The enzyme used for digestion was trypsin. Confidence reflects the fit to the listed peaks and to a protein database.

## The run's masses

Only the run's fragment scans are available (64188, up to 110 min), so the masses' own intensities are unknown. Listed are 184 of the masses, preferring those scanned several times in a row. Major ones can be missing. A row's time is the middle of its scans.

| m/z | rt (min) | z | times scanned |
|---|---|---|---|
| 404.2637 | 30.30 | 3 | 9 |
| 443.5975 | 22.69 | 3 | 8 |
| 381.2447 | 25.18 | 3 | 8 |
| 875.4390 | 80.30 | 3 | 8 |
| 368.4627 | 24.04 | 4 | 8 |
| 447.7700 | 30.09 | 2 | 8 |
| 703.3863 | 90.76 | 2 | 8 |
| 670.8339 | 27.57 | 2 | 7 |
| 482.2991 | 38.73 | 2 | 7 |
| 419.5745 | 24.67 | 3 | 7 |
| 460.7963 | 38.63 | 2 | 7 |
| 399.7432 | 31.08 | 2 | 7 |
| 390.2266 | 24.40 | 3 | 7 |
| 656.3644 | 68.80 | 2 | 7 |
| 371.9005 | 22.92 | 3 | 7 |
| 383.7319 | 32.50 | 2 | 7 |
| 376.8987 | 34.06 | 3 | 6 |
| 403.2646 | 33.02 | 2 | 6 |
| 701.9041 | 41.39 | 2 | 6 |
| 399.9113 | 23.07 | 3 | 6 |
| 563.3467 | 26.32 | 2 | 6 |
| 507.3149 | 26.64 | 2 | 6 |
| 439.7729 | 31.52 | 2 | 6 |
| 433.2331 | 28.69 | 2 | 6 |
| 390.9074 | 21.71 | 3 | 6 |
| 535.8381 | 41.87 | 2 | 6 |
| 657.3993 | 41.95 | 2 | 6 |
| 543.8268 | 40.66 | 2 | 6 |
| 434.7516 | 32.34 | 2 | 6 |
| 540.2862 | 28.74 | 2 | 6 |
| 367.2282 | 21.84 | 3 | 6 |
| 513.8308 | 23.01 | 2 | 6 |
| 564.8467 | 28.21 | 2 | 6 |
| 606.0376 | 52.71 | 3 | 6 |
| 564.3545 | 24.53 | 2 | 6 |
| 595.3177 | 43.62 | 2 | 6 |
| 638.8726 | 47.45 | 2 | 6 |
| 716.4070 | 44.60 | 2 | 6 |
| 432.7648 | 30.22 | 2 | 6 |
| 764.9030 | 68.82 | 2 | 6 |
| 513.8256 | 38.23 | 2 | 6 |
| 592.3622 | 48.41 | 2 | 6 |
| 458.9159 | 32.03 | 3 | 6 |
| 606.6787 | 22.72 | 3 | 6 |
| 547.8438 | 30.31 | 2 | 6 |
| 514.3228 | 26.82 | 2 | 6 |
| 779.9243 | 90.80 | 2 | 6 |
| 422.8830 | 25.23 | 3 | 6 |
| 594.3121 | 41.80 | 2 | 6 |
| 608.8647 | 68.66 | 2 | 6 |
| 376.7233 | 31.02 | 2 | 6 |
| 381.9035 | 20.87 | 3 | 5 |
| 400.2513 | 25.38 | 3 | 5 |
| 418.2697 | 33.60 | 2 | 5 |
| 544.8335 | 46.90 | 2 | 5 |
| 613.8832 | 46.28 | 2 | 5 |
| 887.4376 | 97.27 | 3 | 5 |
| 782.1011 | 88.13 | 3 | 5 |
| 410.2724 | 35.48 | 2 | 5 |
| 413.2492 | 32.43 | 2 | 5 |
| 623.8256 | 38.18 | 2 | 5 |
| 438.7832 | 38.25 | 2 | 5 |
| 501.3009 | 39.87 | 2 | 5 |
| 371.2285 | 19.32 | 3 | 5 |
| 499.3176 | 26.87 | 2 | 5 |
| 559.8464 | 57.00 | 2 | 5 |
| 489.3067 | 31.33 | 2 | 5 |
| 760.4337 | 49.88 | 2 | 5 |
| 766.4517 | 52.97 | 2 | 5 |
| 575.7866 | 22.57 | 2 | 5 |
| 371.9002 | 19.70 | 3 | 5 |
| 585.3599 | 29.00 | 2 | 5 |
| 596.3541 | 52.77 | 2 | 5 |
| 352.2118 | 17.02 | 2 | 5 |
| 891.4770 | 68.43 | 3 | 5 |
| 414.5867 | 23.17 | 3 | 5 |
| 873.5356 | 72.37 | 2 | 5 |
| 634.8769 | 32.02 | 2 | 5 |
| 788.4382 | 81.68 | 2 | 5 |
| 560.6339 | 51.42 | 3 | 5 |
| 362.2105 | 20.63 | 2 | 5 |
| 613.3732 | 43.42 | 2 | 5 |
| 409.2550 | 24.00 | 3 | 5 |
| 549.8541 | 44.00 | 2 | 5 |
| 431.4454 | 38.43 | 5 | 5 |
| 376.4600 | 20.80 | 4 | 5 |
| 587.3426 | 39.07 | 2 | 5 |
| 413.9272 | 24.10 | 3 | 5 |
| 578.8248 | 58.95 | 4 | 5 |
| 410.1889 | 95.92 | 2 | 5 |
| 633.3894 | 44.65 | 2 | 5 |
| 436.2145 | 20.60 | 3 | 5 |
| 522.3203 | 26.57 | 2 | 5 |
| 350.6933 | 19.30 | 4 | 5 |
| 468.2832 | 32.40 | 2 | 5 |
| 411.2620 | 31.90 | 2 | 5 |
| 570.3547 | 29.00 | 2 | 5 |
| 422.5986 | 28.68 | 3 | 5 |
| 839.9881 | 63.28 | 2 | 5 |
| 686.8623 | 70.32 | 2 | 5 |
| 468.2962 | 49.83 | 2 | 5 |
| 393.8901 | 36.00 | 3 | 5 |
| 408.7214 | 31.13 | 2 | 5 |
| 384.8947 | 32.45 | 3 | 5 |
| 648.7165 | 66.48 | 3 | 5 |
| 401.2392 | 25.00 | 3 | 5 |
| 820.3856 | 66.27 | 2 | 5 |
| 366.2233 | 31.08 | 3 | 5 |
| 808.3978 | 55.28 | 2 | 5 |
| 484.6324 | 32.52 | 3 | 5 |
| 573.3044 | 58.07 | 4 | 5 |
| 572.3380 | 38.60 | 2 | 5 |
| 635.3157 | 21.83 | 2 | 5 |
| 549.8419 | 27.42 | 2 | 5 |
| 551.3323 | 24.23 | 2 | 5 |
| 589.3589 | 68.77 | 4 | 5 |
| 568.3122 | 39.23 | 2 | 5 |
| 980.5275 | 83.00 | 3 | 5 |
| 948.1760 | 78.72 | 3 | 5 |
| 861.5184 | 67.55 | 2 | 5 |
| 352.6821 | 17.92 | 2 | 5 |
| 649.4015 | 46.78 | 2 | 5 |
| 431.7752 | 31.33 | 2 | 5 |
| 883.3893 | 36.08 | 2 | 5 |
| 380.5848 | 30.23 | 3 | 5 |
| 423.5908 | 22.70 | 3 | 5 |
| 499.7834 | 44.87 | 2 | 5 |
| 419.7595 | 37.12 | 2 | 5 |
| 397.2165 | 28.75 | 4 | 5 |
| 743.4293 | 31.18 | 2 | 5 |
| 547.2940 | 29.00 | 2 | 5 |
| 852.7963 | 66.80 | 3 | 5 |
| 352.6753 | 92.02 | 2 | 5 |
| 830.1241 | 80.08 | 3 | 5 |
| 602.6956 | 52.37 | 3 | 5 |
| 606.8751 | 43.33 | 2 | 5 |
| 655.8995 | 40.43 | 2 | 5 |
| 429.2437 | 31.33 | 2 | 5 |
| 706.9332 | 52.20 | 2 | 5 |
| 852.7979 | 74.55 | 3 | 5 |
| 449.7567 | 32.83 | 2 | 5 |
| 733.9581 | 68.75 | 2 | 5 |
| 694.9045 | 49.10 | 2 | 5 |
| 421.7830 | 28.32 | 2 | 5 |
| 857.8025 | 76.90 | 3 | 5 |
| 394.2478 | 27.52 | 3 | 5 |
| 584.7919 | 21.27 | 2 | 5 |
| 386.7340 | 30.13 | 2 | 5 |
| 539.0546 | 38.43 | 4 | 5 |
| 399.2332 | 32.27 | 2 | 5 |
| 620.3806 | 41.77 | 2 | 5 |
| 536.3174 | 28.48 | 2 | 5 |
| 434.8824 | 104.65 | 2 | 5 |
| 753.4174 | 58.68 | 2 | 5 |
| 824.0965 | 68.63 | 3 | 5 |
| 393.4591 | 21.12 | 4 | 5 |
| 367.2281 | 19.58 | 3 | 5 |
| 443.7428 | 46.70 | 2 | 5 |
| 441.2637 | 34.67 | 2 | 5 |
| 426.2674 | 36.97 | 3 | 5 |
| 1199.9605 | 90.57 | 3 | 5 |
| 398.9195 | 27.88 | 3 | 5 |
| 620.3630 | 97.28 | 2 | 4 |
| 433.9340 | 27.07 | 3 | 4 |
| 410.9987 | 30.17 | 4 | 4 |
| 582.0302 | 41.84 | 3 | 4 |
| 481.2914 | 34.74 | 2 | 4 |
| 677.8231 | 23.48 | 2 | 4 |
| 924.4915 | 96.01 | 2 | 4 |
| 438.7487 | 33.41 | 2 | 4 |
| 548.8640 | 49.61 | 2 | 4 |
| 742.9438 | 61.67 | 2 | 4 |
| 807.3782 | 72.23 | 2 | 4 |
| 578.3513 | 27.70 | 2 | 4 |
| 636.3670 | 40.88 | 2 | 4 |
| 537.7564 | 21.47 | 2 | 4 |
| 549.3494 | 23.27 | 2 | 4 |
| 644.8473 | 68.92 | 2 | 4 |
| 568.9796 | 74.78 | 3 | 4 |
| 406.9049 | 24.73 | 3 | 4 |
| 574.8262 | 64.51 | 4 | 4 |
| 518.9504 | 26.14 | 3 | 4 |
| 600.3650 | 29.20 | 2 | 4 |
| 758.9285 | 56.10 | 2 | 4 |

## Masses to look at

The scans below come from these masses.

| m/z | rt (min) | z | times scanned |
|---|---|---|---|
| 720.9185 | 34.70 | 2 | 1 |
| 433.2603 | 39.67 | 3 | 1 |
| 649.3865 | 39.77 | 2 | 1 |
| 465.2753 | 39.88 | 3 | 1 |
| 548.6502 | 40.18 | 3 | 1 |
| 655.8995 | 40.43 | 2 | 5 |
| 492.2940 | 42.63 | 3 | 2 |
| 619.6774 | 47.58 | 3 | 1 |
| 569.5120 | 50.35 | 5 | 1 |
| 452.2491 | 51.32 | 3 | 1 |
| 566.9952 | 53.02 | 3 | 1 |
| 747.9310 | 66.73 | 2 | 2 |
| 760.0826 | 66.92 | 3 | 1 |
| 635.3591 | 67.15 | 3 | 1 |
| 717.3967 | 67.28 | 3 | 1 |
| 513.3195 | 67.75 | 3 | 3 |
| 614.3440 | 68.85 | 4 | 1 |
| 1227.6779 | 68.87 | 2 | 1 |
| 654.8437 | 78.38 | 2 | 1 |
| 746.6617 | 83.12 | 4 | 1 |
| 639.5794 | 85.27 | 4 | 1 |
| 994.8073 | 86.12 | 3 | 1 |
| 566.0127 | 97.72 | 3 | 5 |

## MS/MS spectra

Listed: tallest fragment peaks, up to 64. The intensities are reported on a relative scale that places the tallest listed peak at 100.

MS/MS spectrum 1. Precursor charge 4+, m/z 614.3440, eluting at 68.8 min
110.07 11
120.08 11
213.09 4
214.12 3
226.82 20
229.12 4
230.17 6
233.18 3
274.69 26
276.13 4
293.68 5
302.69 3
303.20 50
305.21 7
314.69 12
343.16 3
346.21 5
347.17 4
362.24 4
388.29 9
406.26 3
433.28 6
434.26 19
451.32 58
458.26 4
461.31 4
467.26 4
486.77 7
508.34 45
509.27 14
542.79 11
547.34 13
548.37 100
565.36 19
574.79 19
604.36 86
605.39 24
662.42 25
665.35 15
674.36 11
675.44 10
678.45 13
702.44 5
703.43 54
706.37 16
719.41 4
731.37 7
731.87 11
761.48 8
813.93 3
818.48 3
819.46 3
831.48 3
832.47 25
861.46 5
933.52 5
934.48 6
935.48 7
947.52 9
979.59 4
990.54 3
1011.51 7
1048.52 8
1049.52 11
Peaks accounted for: Imm-F at 120.08; int. NV at 214.12; int. VE at 229.12; y2++ at 274.69; int. QF at 276.13; cleaved tag at 305.21; int. QFA at 347.17; a1 at 406.26; b1 at 434.26; y1 at 451.32; b2 at 547.34; y2 at 548.37; b3 at 604.36; y3 at 662.42; a4 at 675.44; b4 at 703.43; y4 at 761.48; b5 at 832.47; b6 at 933.52; y6 at 979.59; b7 at 990.54
Peptide: [TMTpro]-EIGVETGGSNVQFAVNPK[TMTpro] [confident, 99%]

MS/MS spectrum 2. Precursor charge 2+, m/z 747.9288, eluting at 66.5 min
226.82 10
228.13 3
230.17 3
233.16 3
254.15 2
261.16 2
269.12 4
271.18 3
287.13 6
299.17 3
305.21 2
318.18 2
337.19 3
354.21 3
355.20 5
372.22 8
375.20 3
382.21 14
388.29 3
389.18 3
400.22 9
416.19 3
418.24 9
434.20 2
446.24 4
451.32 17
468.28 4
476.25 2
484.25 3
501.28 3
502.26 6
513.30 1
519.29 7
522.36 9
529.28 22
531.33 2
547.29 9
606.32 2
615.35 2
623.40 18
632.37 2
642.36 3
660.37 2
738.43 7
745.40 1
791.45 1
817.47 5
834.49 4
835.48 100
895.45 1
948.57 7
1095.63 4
Peaks accounted for: int. GGL at 228.13; int. LF-CO at 233.16; int. LF at 261.16; b4-H2O at 269.12; b4 at 287.13; int. AGGL at 299.17; cleaved tag at 305.21; int. GLF at 318.18; a5 at 372.22; int. GGLF at 375.20; b5-H2O at 382.21; b5 at 400.22; y1 at 451.32; a6 at 519.29; y2 at 522.36; b6-H2O at 529.28; b6 at 547.29; y3 at 623.40; a7 at 632.37; b7-H2O at 642.36; b7 at 660.37; y4 at 738.43; y5-H2O at 817.47; y5 at 835.48; y6 at 948.57; y7 at 1095.63
Peptide: TAGGLFIPDTAK[TMTpro] [confident, 99%]

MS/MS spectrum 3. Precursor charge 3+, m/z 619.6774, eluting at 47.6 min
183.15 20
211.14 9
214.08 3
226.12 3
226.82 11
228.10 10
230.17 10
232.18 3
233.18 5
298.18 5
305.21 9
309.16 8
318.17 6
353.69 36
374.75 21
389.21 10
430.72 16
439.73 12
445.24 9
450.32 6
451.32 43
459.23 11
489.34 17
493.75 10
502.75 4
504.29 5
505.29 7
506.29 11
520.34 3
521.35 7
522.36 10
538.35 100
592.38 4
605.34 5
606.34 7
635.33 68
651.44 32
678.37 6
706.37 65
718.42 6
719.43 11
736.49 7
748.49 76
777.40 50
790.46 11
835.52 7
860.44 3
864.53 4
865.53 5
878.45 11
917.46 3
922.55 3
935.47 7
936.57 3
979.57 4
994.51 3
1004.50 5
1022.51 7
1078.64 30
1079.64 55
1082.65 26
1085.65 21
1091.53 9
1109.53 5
Peaks accounted for: int. PL-CO at 183.15; int. PL at 211.14; int. SPL at 298.18; cleaved tag at 305.21; y4++ at 374.75; y1 at 451.32; b3 at 506.29; y2-H2O at 520.34; y2 at 538.35; b4 at 635.33; y3 at 651.44; a5 at 678.37; b5 at 706.37; y4 at 748.49; b6 at 777.40; y5 at 835.52; b7-H2O at 860.44; b7 at 878.45; b8-H2O at 917.46; y6 at 922.55; b8 at 935.47; y7 at 979.57; a9 at 994.51; b9-H2O at 1004.50; b9 at 1022.51; b10-H2O at 1091.53; b10 at 1109.53
Peptide: [TMTpro]-GGSEAATGSSPLSK[TMTpro] [confident, 99%]

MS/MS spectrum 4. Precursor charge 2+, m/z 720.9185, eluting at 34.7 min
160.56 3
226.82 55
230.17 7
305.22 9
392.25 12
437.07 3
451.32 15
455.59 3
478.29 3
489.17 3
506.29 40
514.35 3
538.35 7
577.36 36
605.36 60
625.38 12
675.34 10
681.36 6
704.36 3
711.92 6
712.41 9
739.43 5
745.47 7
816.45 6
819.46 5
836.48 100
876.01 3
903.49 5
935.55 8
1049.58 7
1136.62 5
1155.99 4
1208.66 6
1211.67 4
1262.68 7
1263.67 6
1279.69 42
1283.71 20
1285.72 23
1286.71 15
Peaks accounted for: cleaved tag at 305.22; b1 at 392.25; y1 at 451.32; a2 at 478.29; b2 at 506.29; y2 at 538.35; a3 at 577.36; b3 at 605.36; y3 at 625.38; p-H2O++ at 711.92; p-NH3++ at 712.41; y4 at 739.43; b5 at 816.45; y5-NH3 at 819.46; y5 at 836.48; b6 at 903.49; y6 at 935.55; y7 at 1049.58
Peptide: [TMTpro]-SNVPNSSK[TMTpro] [confident, 99%]

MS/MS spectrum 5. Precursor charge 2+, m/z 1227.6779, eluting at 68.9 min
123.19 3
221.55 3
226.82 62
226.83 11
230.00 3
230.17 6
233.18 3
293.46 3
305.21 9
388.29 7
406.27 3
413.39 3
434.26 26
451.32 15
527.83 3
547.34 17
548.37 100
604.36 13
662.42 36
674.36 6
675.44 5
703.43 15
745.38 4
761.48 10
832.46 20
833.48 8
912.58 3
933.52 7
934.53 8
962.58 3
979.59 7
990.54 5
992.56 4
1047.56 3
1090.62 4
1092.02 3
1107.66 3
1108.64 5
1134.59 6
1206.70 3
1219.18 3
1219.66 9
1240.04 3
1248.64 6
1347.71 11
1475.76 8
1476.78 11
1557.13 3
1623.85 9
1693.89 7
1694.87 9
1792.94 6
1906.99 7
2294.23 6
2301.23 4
The same neutral mass as scan 1, at another charge and at about the same time. Recurring here: scan 1's b4, b6, b7, y1, y2, y3, y4 and y6.
Peaks accounted for: cleaved tag at 305.21; a1 at 406.27; b1 at 434.26; y1 at 451.32; b2 at 547.34; y2 at 548.37; b3 at 604.36; y3 at 662.42; a4 at 675.44; b4 at 703.43; y4 at 761.48; b6 at 933.52; b6 iso1 at 934.53; y6 at 979.59; b7 at 990.54; b8 at 1047.56; y7-NH3 at 1090.62; b9 at 1134.59; p-NH3++ at 1219.18; b10 at 1248.64; b11 at 1347.71; b12 at 1475.76; b12 iso1 at 1476.78; b14 at 1693.89; b14 iso1 at 1694.87; b15 at 1792.94; b16 at 1906.99
Peptide: [TMTpro]-EIGVETGGSNVQFAVNPK[TMTpro] [confident, 99%]

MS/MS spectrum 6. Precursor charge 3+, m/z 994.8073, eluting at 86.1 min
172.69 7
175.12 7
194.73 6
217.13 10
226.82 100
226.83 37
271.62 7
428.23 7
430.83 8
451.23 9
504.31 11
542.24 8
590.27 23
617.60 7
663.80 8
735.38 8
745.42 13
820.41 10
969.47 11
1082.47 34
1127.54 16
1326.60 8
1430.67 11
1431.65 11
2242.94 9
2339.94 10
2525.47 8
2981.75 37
Peaks accounted for: y1 at 175.12; y3 at 451.23; b2 at 504.31; y12-NH3++ at 663.80; y6 at 735.38; b5 at 820.41; y8 at 969.47; b7 at 1082.47; y10 at 1127.54; b9 at 1326.60
Peptide: [TMTpro]-AQDSNM[Oxidation]DPFIISSEGTSFANVFER [probable, 90%]

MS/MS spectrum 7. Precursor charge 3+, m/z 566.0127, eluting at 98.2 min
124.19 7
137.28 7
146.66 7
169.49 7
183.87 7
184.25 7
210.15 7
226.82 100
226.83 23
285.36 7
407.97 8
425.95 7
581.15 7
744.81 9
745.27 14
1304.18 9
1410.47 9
Peaks accounted for: no ion series assigned
Peptide: none found

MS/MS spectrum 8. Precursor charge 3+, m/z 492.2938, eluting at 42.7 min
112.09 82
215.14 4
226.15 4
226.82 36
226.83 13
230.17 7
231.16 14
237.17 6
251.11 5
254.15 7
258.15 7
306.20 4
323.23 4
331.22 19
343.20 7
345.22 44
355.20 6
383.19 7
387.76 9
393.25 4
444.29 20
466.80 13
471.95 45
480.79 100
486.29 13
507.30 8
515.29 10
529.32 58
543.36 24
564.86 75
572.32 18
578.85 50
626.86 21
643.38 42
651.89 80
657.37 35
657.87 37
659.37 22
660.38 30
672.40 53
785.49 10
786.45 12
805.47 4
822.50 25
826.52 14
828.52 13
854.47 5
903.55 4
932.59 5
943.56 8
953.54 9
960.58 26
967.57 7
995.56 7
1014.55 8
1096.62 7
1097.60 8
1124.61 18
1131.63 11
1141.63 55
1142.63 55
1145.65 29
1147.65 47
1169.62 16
Peaks accounted for: Imm-R-NH3 at 112.09; b1++ at 231.16; y6++ at 343.20; b3++ at 345.22; p-H2O+++ at 486.29; y5 at 572.32; b3-NH3 at 672.40; y7 at 786.45; b5 at 903.55; y9 at 1014.55
Peptide: [TMTpro]-RIDTLPTAQR [unlikely, 35%]

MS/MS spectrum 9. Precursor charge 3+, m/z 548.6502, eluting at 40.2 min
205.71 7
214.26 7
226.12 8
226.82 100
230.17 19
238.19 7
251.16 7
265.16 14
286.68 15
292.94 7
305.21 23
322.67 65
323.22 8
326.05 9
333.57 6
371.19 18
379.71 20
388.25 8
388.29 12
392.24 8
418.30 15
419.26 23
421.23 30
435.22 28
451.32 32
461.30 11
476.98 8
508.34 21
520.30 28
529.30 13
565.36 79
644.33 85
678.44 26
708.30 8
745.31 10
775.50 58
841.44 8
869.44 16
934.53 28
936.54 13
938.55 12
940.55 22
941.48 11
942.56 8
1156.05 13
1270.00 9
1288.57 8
Peaks accounted for: int. PQ at 226.12; b2++ at 265.16; cleaved tag at 305.21; b3++ at 322.67; b4++ at 371.19; y5++ at 388.25; b1 at 392.24; b5++ at 435.22; y1 at 451.32; y2 at 508.34; b2 at 529.30; y3 at 565.36; b3 at 644.33; y4 at 678.44; y5 at 775.50; a5 at 841.44; b5 at 869.44
Peptide: [TMTpro]-SHDPQPLGGK[TMTpro] [confident, 99%]

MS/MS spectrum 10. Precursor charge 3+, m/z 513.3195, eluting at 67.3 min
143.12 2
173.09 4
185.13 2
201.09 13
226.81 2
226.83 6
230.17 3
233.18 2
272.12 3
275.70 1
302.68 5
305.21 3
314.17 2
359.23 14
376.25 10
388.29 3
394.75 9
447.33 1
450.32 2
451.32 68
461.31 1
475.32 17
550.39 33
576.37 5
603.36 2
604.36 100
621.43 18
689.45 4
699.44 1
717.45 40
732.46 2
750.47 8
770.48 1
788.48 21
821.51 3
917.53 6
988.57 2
Peaks accounted for: int. AE-CO at 173.09; int. IA at 185.13; int. AE at 201.09; int. AEA at 272.12; y2++ at 275.70; cleaved tag at 305.21; int. EIA at 314.17; b1 at 376.25; a2 at 447.33; y1 at 451.32; b2 at 475.32; y2 at 550.39; a3 at 576.37; b3 at 604.36; y3 at 621.43; a4 at 689.45; b4-H2O at 699.44; b4 at 717.45; y4-H2O at 732.46; y4 at 750.47; b5-H2O at 770.48; b5 at 788.48; y5 at 821.51; b6 at 917.53; b7 at 988.57
Peptide: [TMTpro]-AVEIAEAVK[TMTpro] [confident, 99%]

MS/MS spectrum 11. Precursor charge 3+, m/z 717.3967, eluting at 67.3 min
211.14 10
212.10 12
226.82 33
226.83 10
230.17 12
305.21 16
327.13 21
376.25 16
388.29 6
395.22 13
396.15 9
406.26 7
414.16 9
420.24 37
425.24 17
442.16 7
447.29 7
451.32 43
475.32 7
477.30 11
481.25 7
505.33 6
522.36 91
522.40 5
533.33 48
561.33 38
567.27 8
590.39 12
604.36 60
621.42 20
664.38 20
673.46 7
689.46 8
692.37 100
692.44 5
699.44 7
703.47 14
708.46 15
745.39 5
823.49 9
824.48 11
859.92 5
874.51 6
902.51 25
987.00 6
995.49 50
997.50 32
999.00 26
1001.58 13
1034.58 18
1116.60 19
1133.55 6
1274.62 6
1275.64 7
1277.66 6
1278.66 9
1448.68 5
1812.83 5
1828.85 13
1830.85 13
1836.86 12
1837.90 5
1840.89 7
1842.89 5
Peaks accounted for: cleaved tag at 305.21; int. DPN at 327.13; b1 at 376.25; int. PNDS at 414.16; int. PLVD at 425.24; int. DPND at 442.16; b2 at 447.29; y1 at 451.32; y2-NH3 at 505.33; y2 at 522.36; b4 at 561.33; y3 at 621.42; a5 at 664.38; b5 at 692.37; y4 at 708.46; y5 at 823.49; a7 at 874.51; b7 at 902.51; b8 at 1001.58; y7 at 1034.58; b9 at 1116.60
Peptide: [TMTpro]-AAGGMPLVDPNDSVAK[TMTpro] [confident, 99%]

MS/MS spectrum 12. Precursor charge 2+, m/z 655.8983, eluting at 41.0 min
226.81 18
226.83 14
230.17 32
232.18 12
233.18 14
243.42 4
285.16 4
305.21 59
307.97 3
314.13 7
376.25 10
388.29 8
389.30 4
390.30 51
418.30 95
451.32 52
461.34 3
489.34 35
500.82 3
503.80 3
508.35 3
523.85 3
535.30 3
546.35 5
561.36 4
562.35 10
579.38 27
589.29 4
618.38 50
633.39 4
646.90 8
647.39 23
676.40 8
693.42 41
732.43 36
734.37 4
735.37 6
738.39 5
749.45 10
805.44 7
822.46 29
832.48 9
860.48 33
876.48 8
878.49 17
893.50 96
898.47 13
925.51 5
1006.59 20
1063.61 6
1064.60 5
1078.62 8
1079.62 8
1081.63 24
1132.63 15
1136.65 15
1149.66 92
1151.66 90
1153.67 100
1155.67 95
Peaks accounted for: cleaved tag at 305.21; a1 at 390.30; b1 at 418.30; y1 at 451.32; a2 at 461.34; b2 at 489.34; y3-H2O at 561.36; y3-NH3 at 562.35; y3 at 579.38; b3 at 618.38; p-H2O++ at 646.90; p-NH3++ at 647.39; y4-NH3 at 676.40; y4 at 693.42; b4 at 732.43; y5-NH3 at 805.44; y5 at 822.46; a6 at 832.48; b6 at 860.48; y6-NH3 at 876.48; y6 at 893.50
Peptide: [TMTpro]-LAENAGK[TMTpro] [probable, 95%]

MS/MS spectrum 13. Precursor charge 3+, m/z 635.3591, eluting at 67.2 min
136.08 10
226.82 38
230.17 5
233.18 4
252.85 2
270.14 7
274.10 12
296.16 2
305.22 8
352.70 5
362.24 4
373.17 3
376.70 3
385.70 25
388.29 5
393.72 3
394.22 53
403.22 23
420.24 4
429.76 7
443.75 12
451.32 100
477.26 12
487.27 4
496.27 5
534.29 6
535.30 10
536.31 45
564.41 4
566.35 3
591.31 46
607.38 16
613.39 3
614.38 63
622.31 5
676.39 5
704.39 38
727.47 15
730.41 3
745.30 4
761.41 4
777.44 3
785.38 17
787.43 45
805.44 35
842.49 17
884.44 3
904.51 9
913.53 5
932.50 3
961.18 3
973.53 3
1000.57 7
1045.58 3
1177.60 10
Peaks accounted for: Imm-Y at 136.08; int. SAD at 274.10; cleaved tag at 305.22; b1 at 362.24; int. VSAD at 373.17; y1 at 451.32; b2 at 477.26; b3 at 591.31; y2 at 614.38; a4 at 676.39; b4 at 704.39; y3 at 727.47; a5 at 777.44; b5-H2O at 787.43; b5 at 805.44; y4 at 842.49; b6 at 904.51; y5 at 913.53; b7-H2O at 973.53; y6 at 1000.57; b9 at 1177.60
Peptide: [TMTpro]-GN[Deamidated]NLTVSADLYK[TMTpro] [probable, 95%]

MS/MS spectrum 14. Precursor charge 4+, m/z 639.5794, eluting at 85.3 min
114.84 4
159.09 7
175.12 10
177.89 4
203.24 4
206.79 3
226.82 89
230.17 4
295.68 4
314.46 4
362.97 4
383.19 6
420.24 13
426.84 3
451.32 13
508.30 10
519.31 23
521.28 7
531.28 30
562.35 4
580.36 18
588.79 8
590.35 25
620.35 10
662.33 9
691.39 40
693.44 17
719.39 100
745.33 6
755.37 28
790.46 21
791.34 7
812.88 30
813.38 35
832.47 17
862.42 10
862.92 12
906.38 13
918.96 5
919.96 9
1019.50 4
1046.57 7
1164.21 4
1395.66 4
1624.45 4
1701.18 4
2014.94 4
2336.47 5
Peaks accounted for: Imm-W at 159.09; y1 at 175.12; b1 at 420.24; y4 at 508.30; b2 at 519.31; y9++ at 531.28; a3 at 562.35; y10++ at 588.79; b3 at 590.35; y11++ at 662.33; a4 at 691.39; b4 at 719.39; y12++ at 755.37; y13++ at 812.88; y13++ iso1 at 813.38; b5 at 832.47; y14++ at 862.42; y14++ iso1 at 862.92; b13++ at 918.96; b7 at 1046.57
Peptide: [TMTpro]-DVAELVDWFDARDPNPHVR [confident, 99%]

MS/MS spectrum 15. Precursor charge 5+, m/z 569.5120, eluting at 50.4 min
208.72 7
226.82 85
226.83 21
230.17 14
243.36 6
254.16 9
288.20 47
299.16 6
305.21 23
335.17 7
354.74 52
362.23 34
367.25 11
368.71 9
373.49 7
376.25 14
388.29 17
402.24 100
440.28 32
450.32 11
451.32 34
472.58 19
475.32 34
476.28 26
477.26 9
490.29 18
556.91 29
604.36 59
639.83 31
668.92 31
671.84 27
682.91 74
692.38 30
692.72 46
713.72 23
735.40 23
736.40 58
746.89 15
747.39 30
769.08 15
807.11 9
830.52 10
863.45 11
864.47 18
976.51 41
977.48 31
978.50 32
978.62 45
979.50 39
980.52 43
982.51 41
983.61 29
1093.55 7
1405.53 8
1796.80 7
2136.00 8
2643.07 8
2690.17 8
Peaks accounted for: cleaved tag at 305.21; y3++ at 354.74; b1 at 362.23; int. PLR at 367.25; y1 at 451.32; b2 at 475.32; y5++ at 476.28; b3 at 604.36; y8-CH4SO++ at 639.83; y8++ at 671.84; b10++ at 682.91; y15+++ at 713.72; y16+++ at 747.39
Peptide: [TMTpro]-GLETPLRPPVHEM[Oxidation]DNETRK[TMTpro] [confident, 99%]

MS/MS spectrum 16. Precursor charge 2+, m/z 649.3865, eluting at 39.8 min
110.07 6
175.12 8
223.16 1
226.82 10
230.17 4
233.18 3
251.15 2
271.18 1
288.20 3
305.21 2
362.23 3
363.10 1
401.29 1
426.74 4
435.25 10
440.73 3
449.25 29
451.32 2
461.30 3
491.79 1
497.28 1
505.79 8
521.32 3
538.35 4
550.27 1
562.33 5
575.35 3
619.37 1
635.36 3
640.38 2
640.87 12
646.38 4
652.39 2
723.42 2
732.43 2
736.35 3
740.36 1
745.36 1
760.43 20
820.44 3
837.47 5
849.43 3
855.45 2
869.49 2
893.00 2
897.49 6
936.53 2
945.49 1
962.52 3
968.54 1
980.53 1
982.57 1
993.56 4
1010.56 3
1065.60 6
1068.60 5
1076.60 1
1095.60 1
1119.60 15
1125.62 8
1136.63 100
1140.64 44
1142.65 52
Peaks accounted for: Imm-H at 110.07; y1 at 175.12; y2-NH3 at 271.18; y2 at 288.20; cleaved tag at 305.21; b1 at 362.23; y3 at 401.29; b6-NH3++ at 440.73; b6++ at 449.25; b2 at 461.30; b7-NH3++ at 497.28; b7++ at 505.79; y4-NH3 at 521.32; y4 at 538.35; b8++ at 562.33; b3 at 575.35; y5-NH3 at 635.36; p-H2O++ at 640.38; p-NH3++ at 640.87; b4 at 646.38; y5 at 652.39; y6 at 723.42; a5 at 732.43; b5 at 760.43; y7-NH3 at 820.44; y7 at 837.47; a6 at 869.49; b6 at 897.49; y8 at 936.53; a7 at 982.57; b7 at 1010.56
Peptide: [TMTpro]-GVNANHIIR [confident, 99%]

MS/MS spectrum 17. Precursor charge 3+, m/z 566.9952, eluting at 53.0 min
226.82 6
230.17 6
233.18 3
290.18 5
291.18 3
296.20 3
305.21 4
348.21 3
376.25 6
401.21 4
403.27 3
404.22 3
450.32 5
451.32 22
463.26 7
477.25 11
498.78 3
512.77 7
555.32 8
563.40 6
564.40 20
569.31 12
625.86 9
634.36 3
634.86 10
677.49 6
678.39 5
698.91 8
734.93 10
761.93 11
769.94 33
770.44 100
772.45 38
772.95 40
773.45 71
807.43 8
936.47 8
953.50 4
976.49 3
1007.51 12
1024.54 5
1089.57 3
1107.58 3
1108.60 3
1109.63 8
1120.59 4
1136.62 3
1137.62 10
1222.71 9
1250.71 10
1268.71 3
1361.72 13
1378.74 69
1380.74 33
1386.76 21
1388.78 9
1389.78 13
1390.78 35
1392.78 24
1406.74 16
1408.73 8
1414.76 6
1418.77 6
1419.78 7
Peaks accounted for: no ion series assigned
Peptide: no confident match

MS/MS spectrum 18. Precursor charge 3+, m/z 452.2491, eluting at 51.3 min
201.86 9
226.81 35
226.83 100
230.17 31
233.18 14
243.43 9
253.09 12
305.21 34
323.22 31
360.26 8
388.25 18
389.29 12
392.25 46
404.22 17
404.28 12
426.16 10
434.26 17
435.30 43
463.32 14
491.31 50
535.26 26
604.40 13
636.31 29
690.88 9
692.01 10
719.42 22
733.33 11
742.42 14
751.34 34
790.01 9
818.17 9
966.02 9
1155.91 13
Peaks accounted for: cleaved tag at 305.21; b1 at 392.25; y3 at 404.22; a2 at 463.32; b2 at 491.31; y4 at 535.26; b3 at 604.40; y5 at 636.31; b4 at 719.42; y6-H2O at 733.33; y6 at 751.34
Peptide: [TMTpro]-SVIDTMQTR [confident, 99%]

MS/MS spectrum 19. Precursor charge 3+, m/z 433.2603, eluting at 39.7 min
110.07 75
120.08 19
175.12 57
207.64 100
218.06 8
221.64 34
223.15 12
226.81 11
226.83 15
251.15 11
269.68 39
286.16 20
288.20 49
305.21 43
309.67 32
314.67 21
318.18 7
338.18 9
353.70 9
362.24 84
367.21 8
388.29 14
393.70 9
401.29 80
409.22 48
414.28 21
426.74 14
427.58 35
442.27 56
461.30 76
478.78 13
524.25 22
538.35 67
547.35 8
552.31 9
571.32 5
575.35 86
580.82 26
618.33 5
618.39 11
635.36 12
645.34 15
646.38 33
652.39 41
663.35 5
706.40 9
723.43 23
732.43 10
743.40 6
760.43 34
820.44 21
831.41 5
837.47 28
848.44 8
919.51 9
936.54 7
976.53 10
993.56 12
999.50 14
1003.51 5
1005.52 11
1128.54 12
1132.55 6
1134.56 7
The same neutral mass as scan 16, in a different charge state and at about the same time. Recurring here: scan 16's y1, y2, y3, y4, y5, y6, y7 and y8.
Peaks accounted for: Imm-H at 110.07; y1 at 175.12; int. HI-CO at 223.15; int. HI at 251.15; y4++ at 269.68; y2 at 288.20; cleaved tag at 305.21; y5-NH3++ at 318.18; y6-NH3++ at 353.70; b1 at 362.24; y3 at 401.29; p-NH3+++ at 427.58; b2 at 461.30; y4 at 538.35; a3 at 547.35; b3 at 575.35; a4 at 618.39; y5-NH3 at 635.36; b4 at 646.38; y5 at 652.39; y6-NH3 at 706.40; y6 at 723.43; a5 at 732.43; b5-NH3 at 743.40; b5 at 760.43; y7-NH3 at 820.44; y7 at 837.47; y8-NH3 at 919.51; y8 at 936.54
Peptide: [TMTpro]-GVNANHIIR [confident, 99%]

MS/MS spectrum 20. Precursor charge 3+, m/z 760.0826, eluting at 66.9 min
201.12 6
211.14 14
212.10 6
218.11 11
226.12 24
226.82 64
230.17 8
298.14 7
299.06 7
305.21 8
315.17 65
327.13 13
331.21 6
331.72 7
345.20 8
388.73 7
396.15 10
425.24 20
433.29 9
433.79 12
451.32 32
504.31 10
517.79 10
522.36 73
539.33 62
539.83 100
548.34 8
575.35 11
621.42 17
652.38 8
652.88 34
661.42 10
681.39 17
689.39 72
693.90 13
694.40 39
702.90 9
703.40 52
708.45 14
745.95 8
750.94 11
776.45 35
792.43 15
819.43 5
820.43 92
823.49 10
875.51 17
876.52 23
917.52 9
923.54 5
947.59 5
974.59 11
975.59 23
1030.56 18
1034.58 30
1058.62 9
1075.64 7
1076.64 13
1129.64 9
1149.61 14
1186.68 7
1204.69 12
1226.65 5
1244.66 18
Against scan 11, the neutral mass is about 128.06 Da heavier. The peaks in common include that scan's y1, y2, y3, y4, y5 and y7. Shifted by that mass: scan 11's b1 to 504.31 (b3 here), b2 to 575.35 (b4 here), b4 to 689.39 (b6 here), b5 to 820.43 (b7 here), b7 to 1030.56 (b9 here).
Peaks accounted for: cleaved tag at 305.21; int. DPN at 327.13; int. PLVD at 425.24; y1 at 451.32; b3 at 504.31; y7++ at 517.79; y2 at 522.36; b4 at 575.35; y3 at 621.42; b6 at 689.39; y4 at 708.45; a7 at 792.43; b7 at 820.43; y5 at 823.49; b9 at 1030.56; y7 at 1034.58; b10 at 1129.64; y8 at 1149.61; b11-H2O at 1226.65; b11 at 1244.66
Peptide: [TMTpro]-GAAAGGMPLVDPNDSVAK[TMTpro] [confident, 99%]

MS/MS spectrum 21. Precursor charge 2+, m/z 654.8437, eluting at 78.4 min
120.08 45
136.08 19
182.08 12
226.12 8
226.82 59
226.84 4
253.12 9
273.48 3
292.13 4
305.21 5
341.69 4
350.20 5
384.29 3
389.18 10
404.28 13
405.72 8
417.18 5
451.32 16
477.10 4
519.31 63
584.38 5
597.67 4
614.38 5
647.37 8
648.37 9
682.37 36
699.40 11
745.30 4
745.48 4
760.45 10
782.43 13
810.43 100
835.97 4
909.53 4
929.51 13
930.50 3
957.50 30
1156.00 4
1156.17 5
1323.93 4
Peaks accounted for: Imm-F at 120.08; Imm-Y at 136.08; y1 at 182.08; y2 at 253.12; int. YQ at 292.13; cleaved tag at 305.21; b1 at 404.28; b2 at 519.31; b3 at 682.37; a4 at 782.43; b4 at 810.43; a5 at 929.51; b5 at 957.50
Peptide: [TMTpro]-VDYQFVAY [confident, 99%]

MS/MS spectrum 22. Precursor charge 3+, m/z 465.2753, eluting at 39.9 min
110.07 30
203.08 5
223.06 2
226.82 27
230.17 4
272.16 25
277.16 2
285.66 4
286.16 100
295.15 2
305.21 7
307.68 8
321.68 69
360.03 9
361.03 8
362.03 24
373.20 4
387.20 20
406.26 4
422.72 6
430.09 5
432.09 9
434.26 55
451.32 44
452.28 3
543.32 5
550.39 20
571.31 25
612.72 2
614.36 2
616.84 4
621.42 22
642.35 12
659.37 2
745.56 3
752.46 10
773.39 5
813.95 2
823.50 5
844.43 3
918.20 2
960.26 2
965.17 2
Peaks accounted for: Imm-H at 110.07; int. AM at 203.08; b2-H2O++ at 277.16; b2++ at 286.16; cleaved tag at 305.21; b3++ at 321.68; b4++ at 387.20; a1 at 406.26; b5++ at 422.72; b1 at 434.26; y1 at 451.32; a2 at 543.32; y2 at 550.39; b2 at 571.31; a3 at 614.36; y3 at 621.42; b3 at 642.35; y4 at 752.46; b4 at 773.39; y5 at 823.50; b5 at 844.43
Peptide: [TMTpro]-EHAMAVK[TMTpro] [confident, 99%]

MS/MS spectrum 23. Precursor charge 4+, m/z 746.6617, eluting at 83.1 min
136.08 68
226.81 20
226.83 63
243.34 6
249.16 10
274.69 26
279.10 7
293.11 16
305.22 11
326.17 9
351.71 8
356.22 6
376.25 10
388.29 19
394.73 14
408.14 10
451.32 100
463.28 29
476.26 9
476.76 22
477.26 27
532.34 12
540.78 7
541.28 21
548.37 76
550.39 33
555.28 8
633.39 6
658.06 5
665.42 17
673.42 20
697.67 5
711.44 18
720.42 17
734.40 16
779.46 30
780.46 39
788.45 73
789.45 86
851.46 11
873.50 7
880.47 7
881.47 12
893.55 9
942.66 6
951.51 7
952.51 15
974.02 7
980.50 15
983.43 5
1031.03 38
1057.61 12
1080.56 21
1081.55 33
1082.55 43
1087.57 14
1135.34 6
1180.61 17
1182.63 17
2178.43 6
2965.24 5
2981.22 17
Peaks accounted for: Imm-Y at 136.08; y2++ at 274.69; cleaved tag at 305.22; y3++ at 356.22; y1 at 451.32; b2 at 532.34; y2 at 548.37; b3 at 633.39; y3 at 711.44; b4 at 720.42; int. K[TMTpro]DAD at 734.40; int. EAFK[TMTpro] at 780.46; b5 at 851.46; b10++ at 880.47; a6 at 952.51; b6 at 980.50; b13++ at 1031.03; b14++ at 1087.57
Peptide: [TMTpro]-QVTSMEEAFK[TMTpro]DADIVYPK[TMTpro] [confident, 99%]
Further peaks fit a co-eluting peptide: [TMTpro]-ASPIDYEVYLNDVK[TMTpro] [z=3] - b2 at 463.28; y2 at 550.39; y3 at 665.42; b4 at 673.42; y4 at 779.46; b5 at 788.45; b6 at 951.51; b7 at 1080.56

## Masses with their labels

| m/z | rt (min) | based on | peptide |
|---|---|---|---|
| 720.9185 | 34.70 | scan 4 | [TMTpro]-SNVPNSSK[TMTpro] |
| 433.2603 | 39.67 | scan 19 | [TMTpro]-GVNANHIIR |
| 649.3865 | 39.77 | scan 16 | [TMTpro]-GVNANHIIR |
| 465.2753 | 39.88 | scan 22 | [TMTpro]-EHAMAVK[TMTpro] |
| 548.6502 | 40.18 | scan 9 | [TMTpro]-SHDPQPLGGK[TMTpro] |
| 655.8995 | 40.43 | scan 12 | [TMTpro]-LAENAGK[TMTpro] |
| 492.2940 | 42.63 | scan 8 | [TMTpro]-RIDTLPTAQR (only a guess) |
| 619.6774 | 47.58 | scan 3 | [TMTpro]-GGSEAATGSSPLSK[TMTpro] |
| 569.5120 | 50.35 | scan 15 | [TMTpro]-GLETPLRPPVHEM[Oxidation]DNETRK[TMTpro] |
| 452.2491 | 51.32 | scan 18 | [TMTpro]-SVIDTMQTR |
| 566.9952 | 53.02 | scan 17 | not assigned |
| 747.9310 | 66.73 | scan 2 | TAGGLFIPDTAK[TMTpro] |
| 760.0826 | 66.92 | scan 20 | [TMTpro]-GAAAGGMPLVDPNDSVAK[TMTpro] |
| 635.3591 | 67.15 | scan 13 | [TMTpro]-GN[Deamidated]NLTVSADLYK[TMTpro] |
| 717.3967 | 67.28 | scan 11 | [TMTpro]-AAGGMPLVDPNDSVAK[TMTpro] |
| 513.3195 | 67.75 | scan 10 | [TMTpro]-AVEIAEAVK[TMTpro] |
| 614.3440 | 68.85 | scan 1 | [TMTpro]-EIGVETGGSNVQFAVNPK[TMTpro] |
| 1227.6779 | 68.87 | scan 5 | [TMTpro]-EIGVETGGSNVQFAVNPK[TMTpro] |
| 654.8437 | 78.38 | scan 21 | [TMTpro]-VDYQFVAY |
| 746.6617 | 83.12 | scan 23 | [TMTpro]-QVTSMEEAFK[TMTpro]DADIVYPK[TMTpro] |
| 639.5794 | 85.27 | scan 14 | [TMTpro]-DVAELVDWFDARDPNPHVR |
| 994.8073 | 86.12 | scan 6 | [TMTpro]-AQDSNM[Oxidation]DPFIISSEGTSFANVFER |
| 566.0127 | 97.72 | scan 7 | not assigned |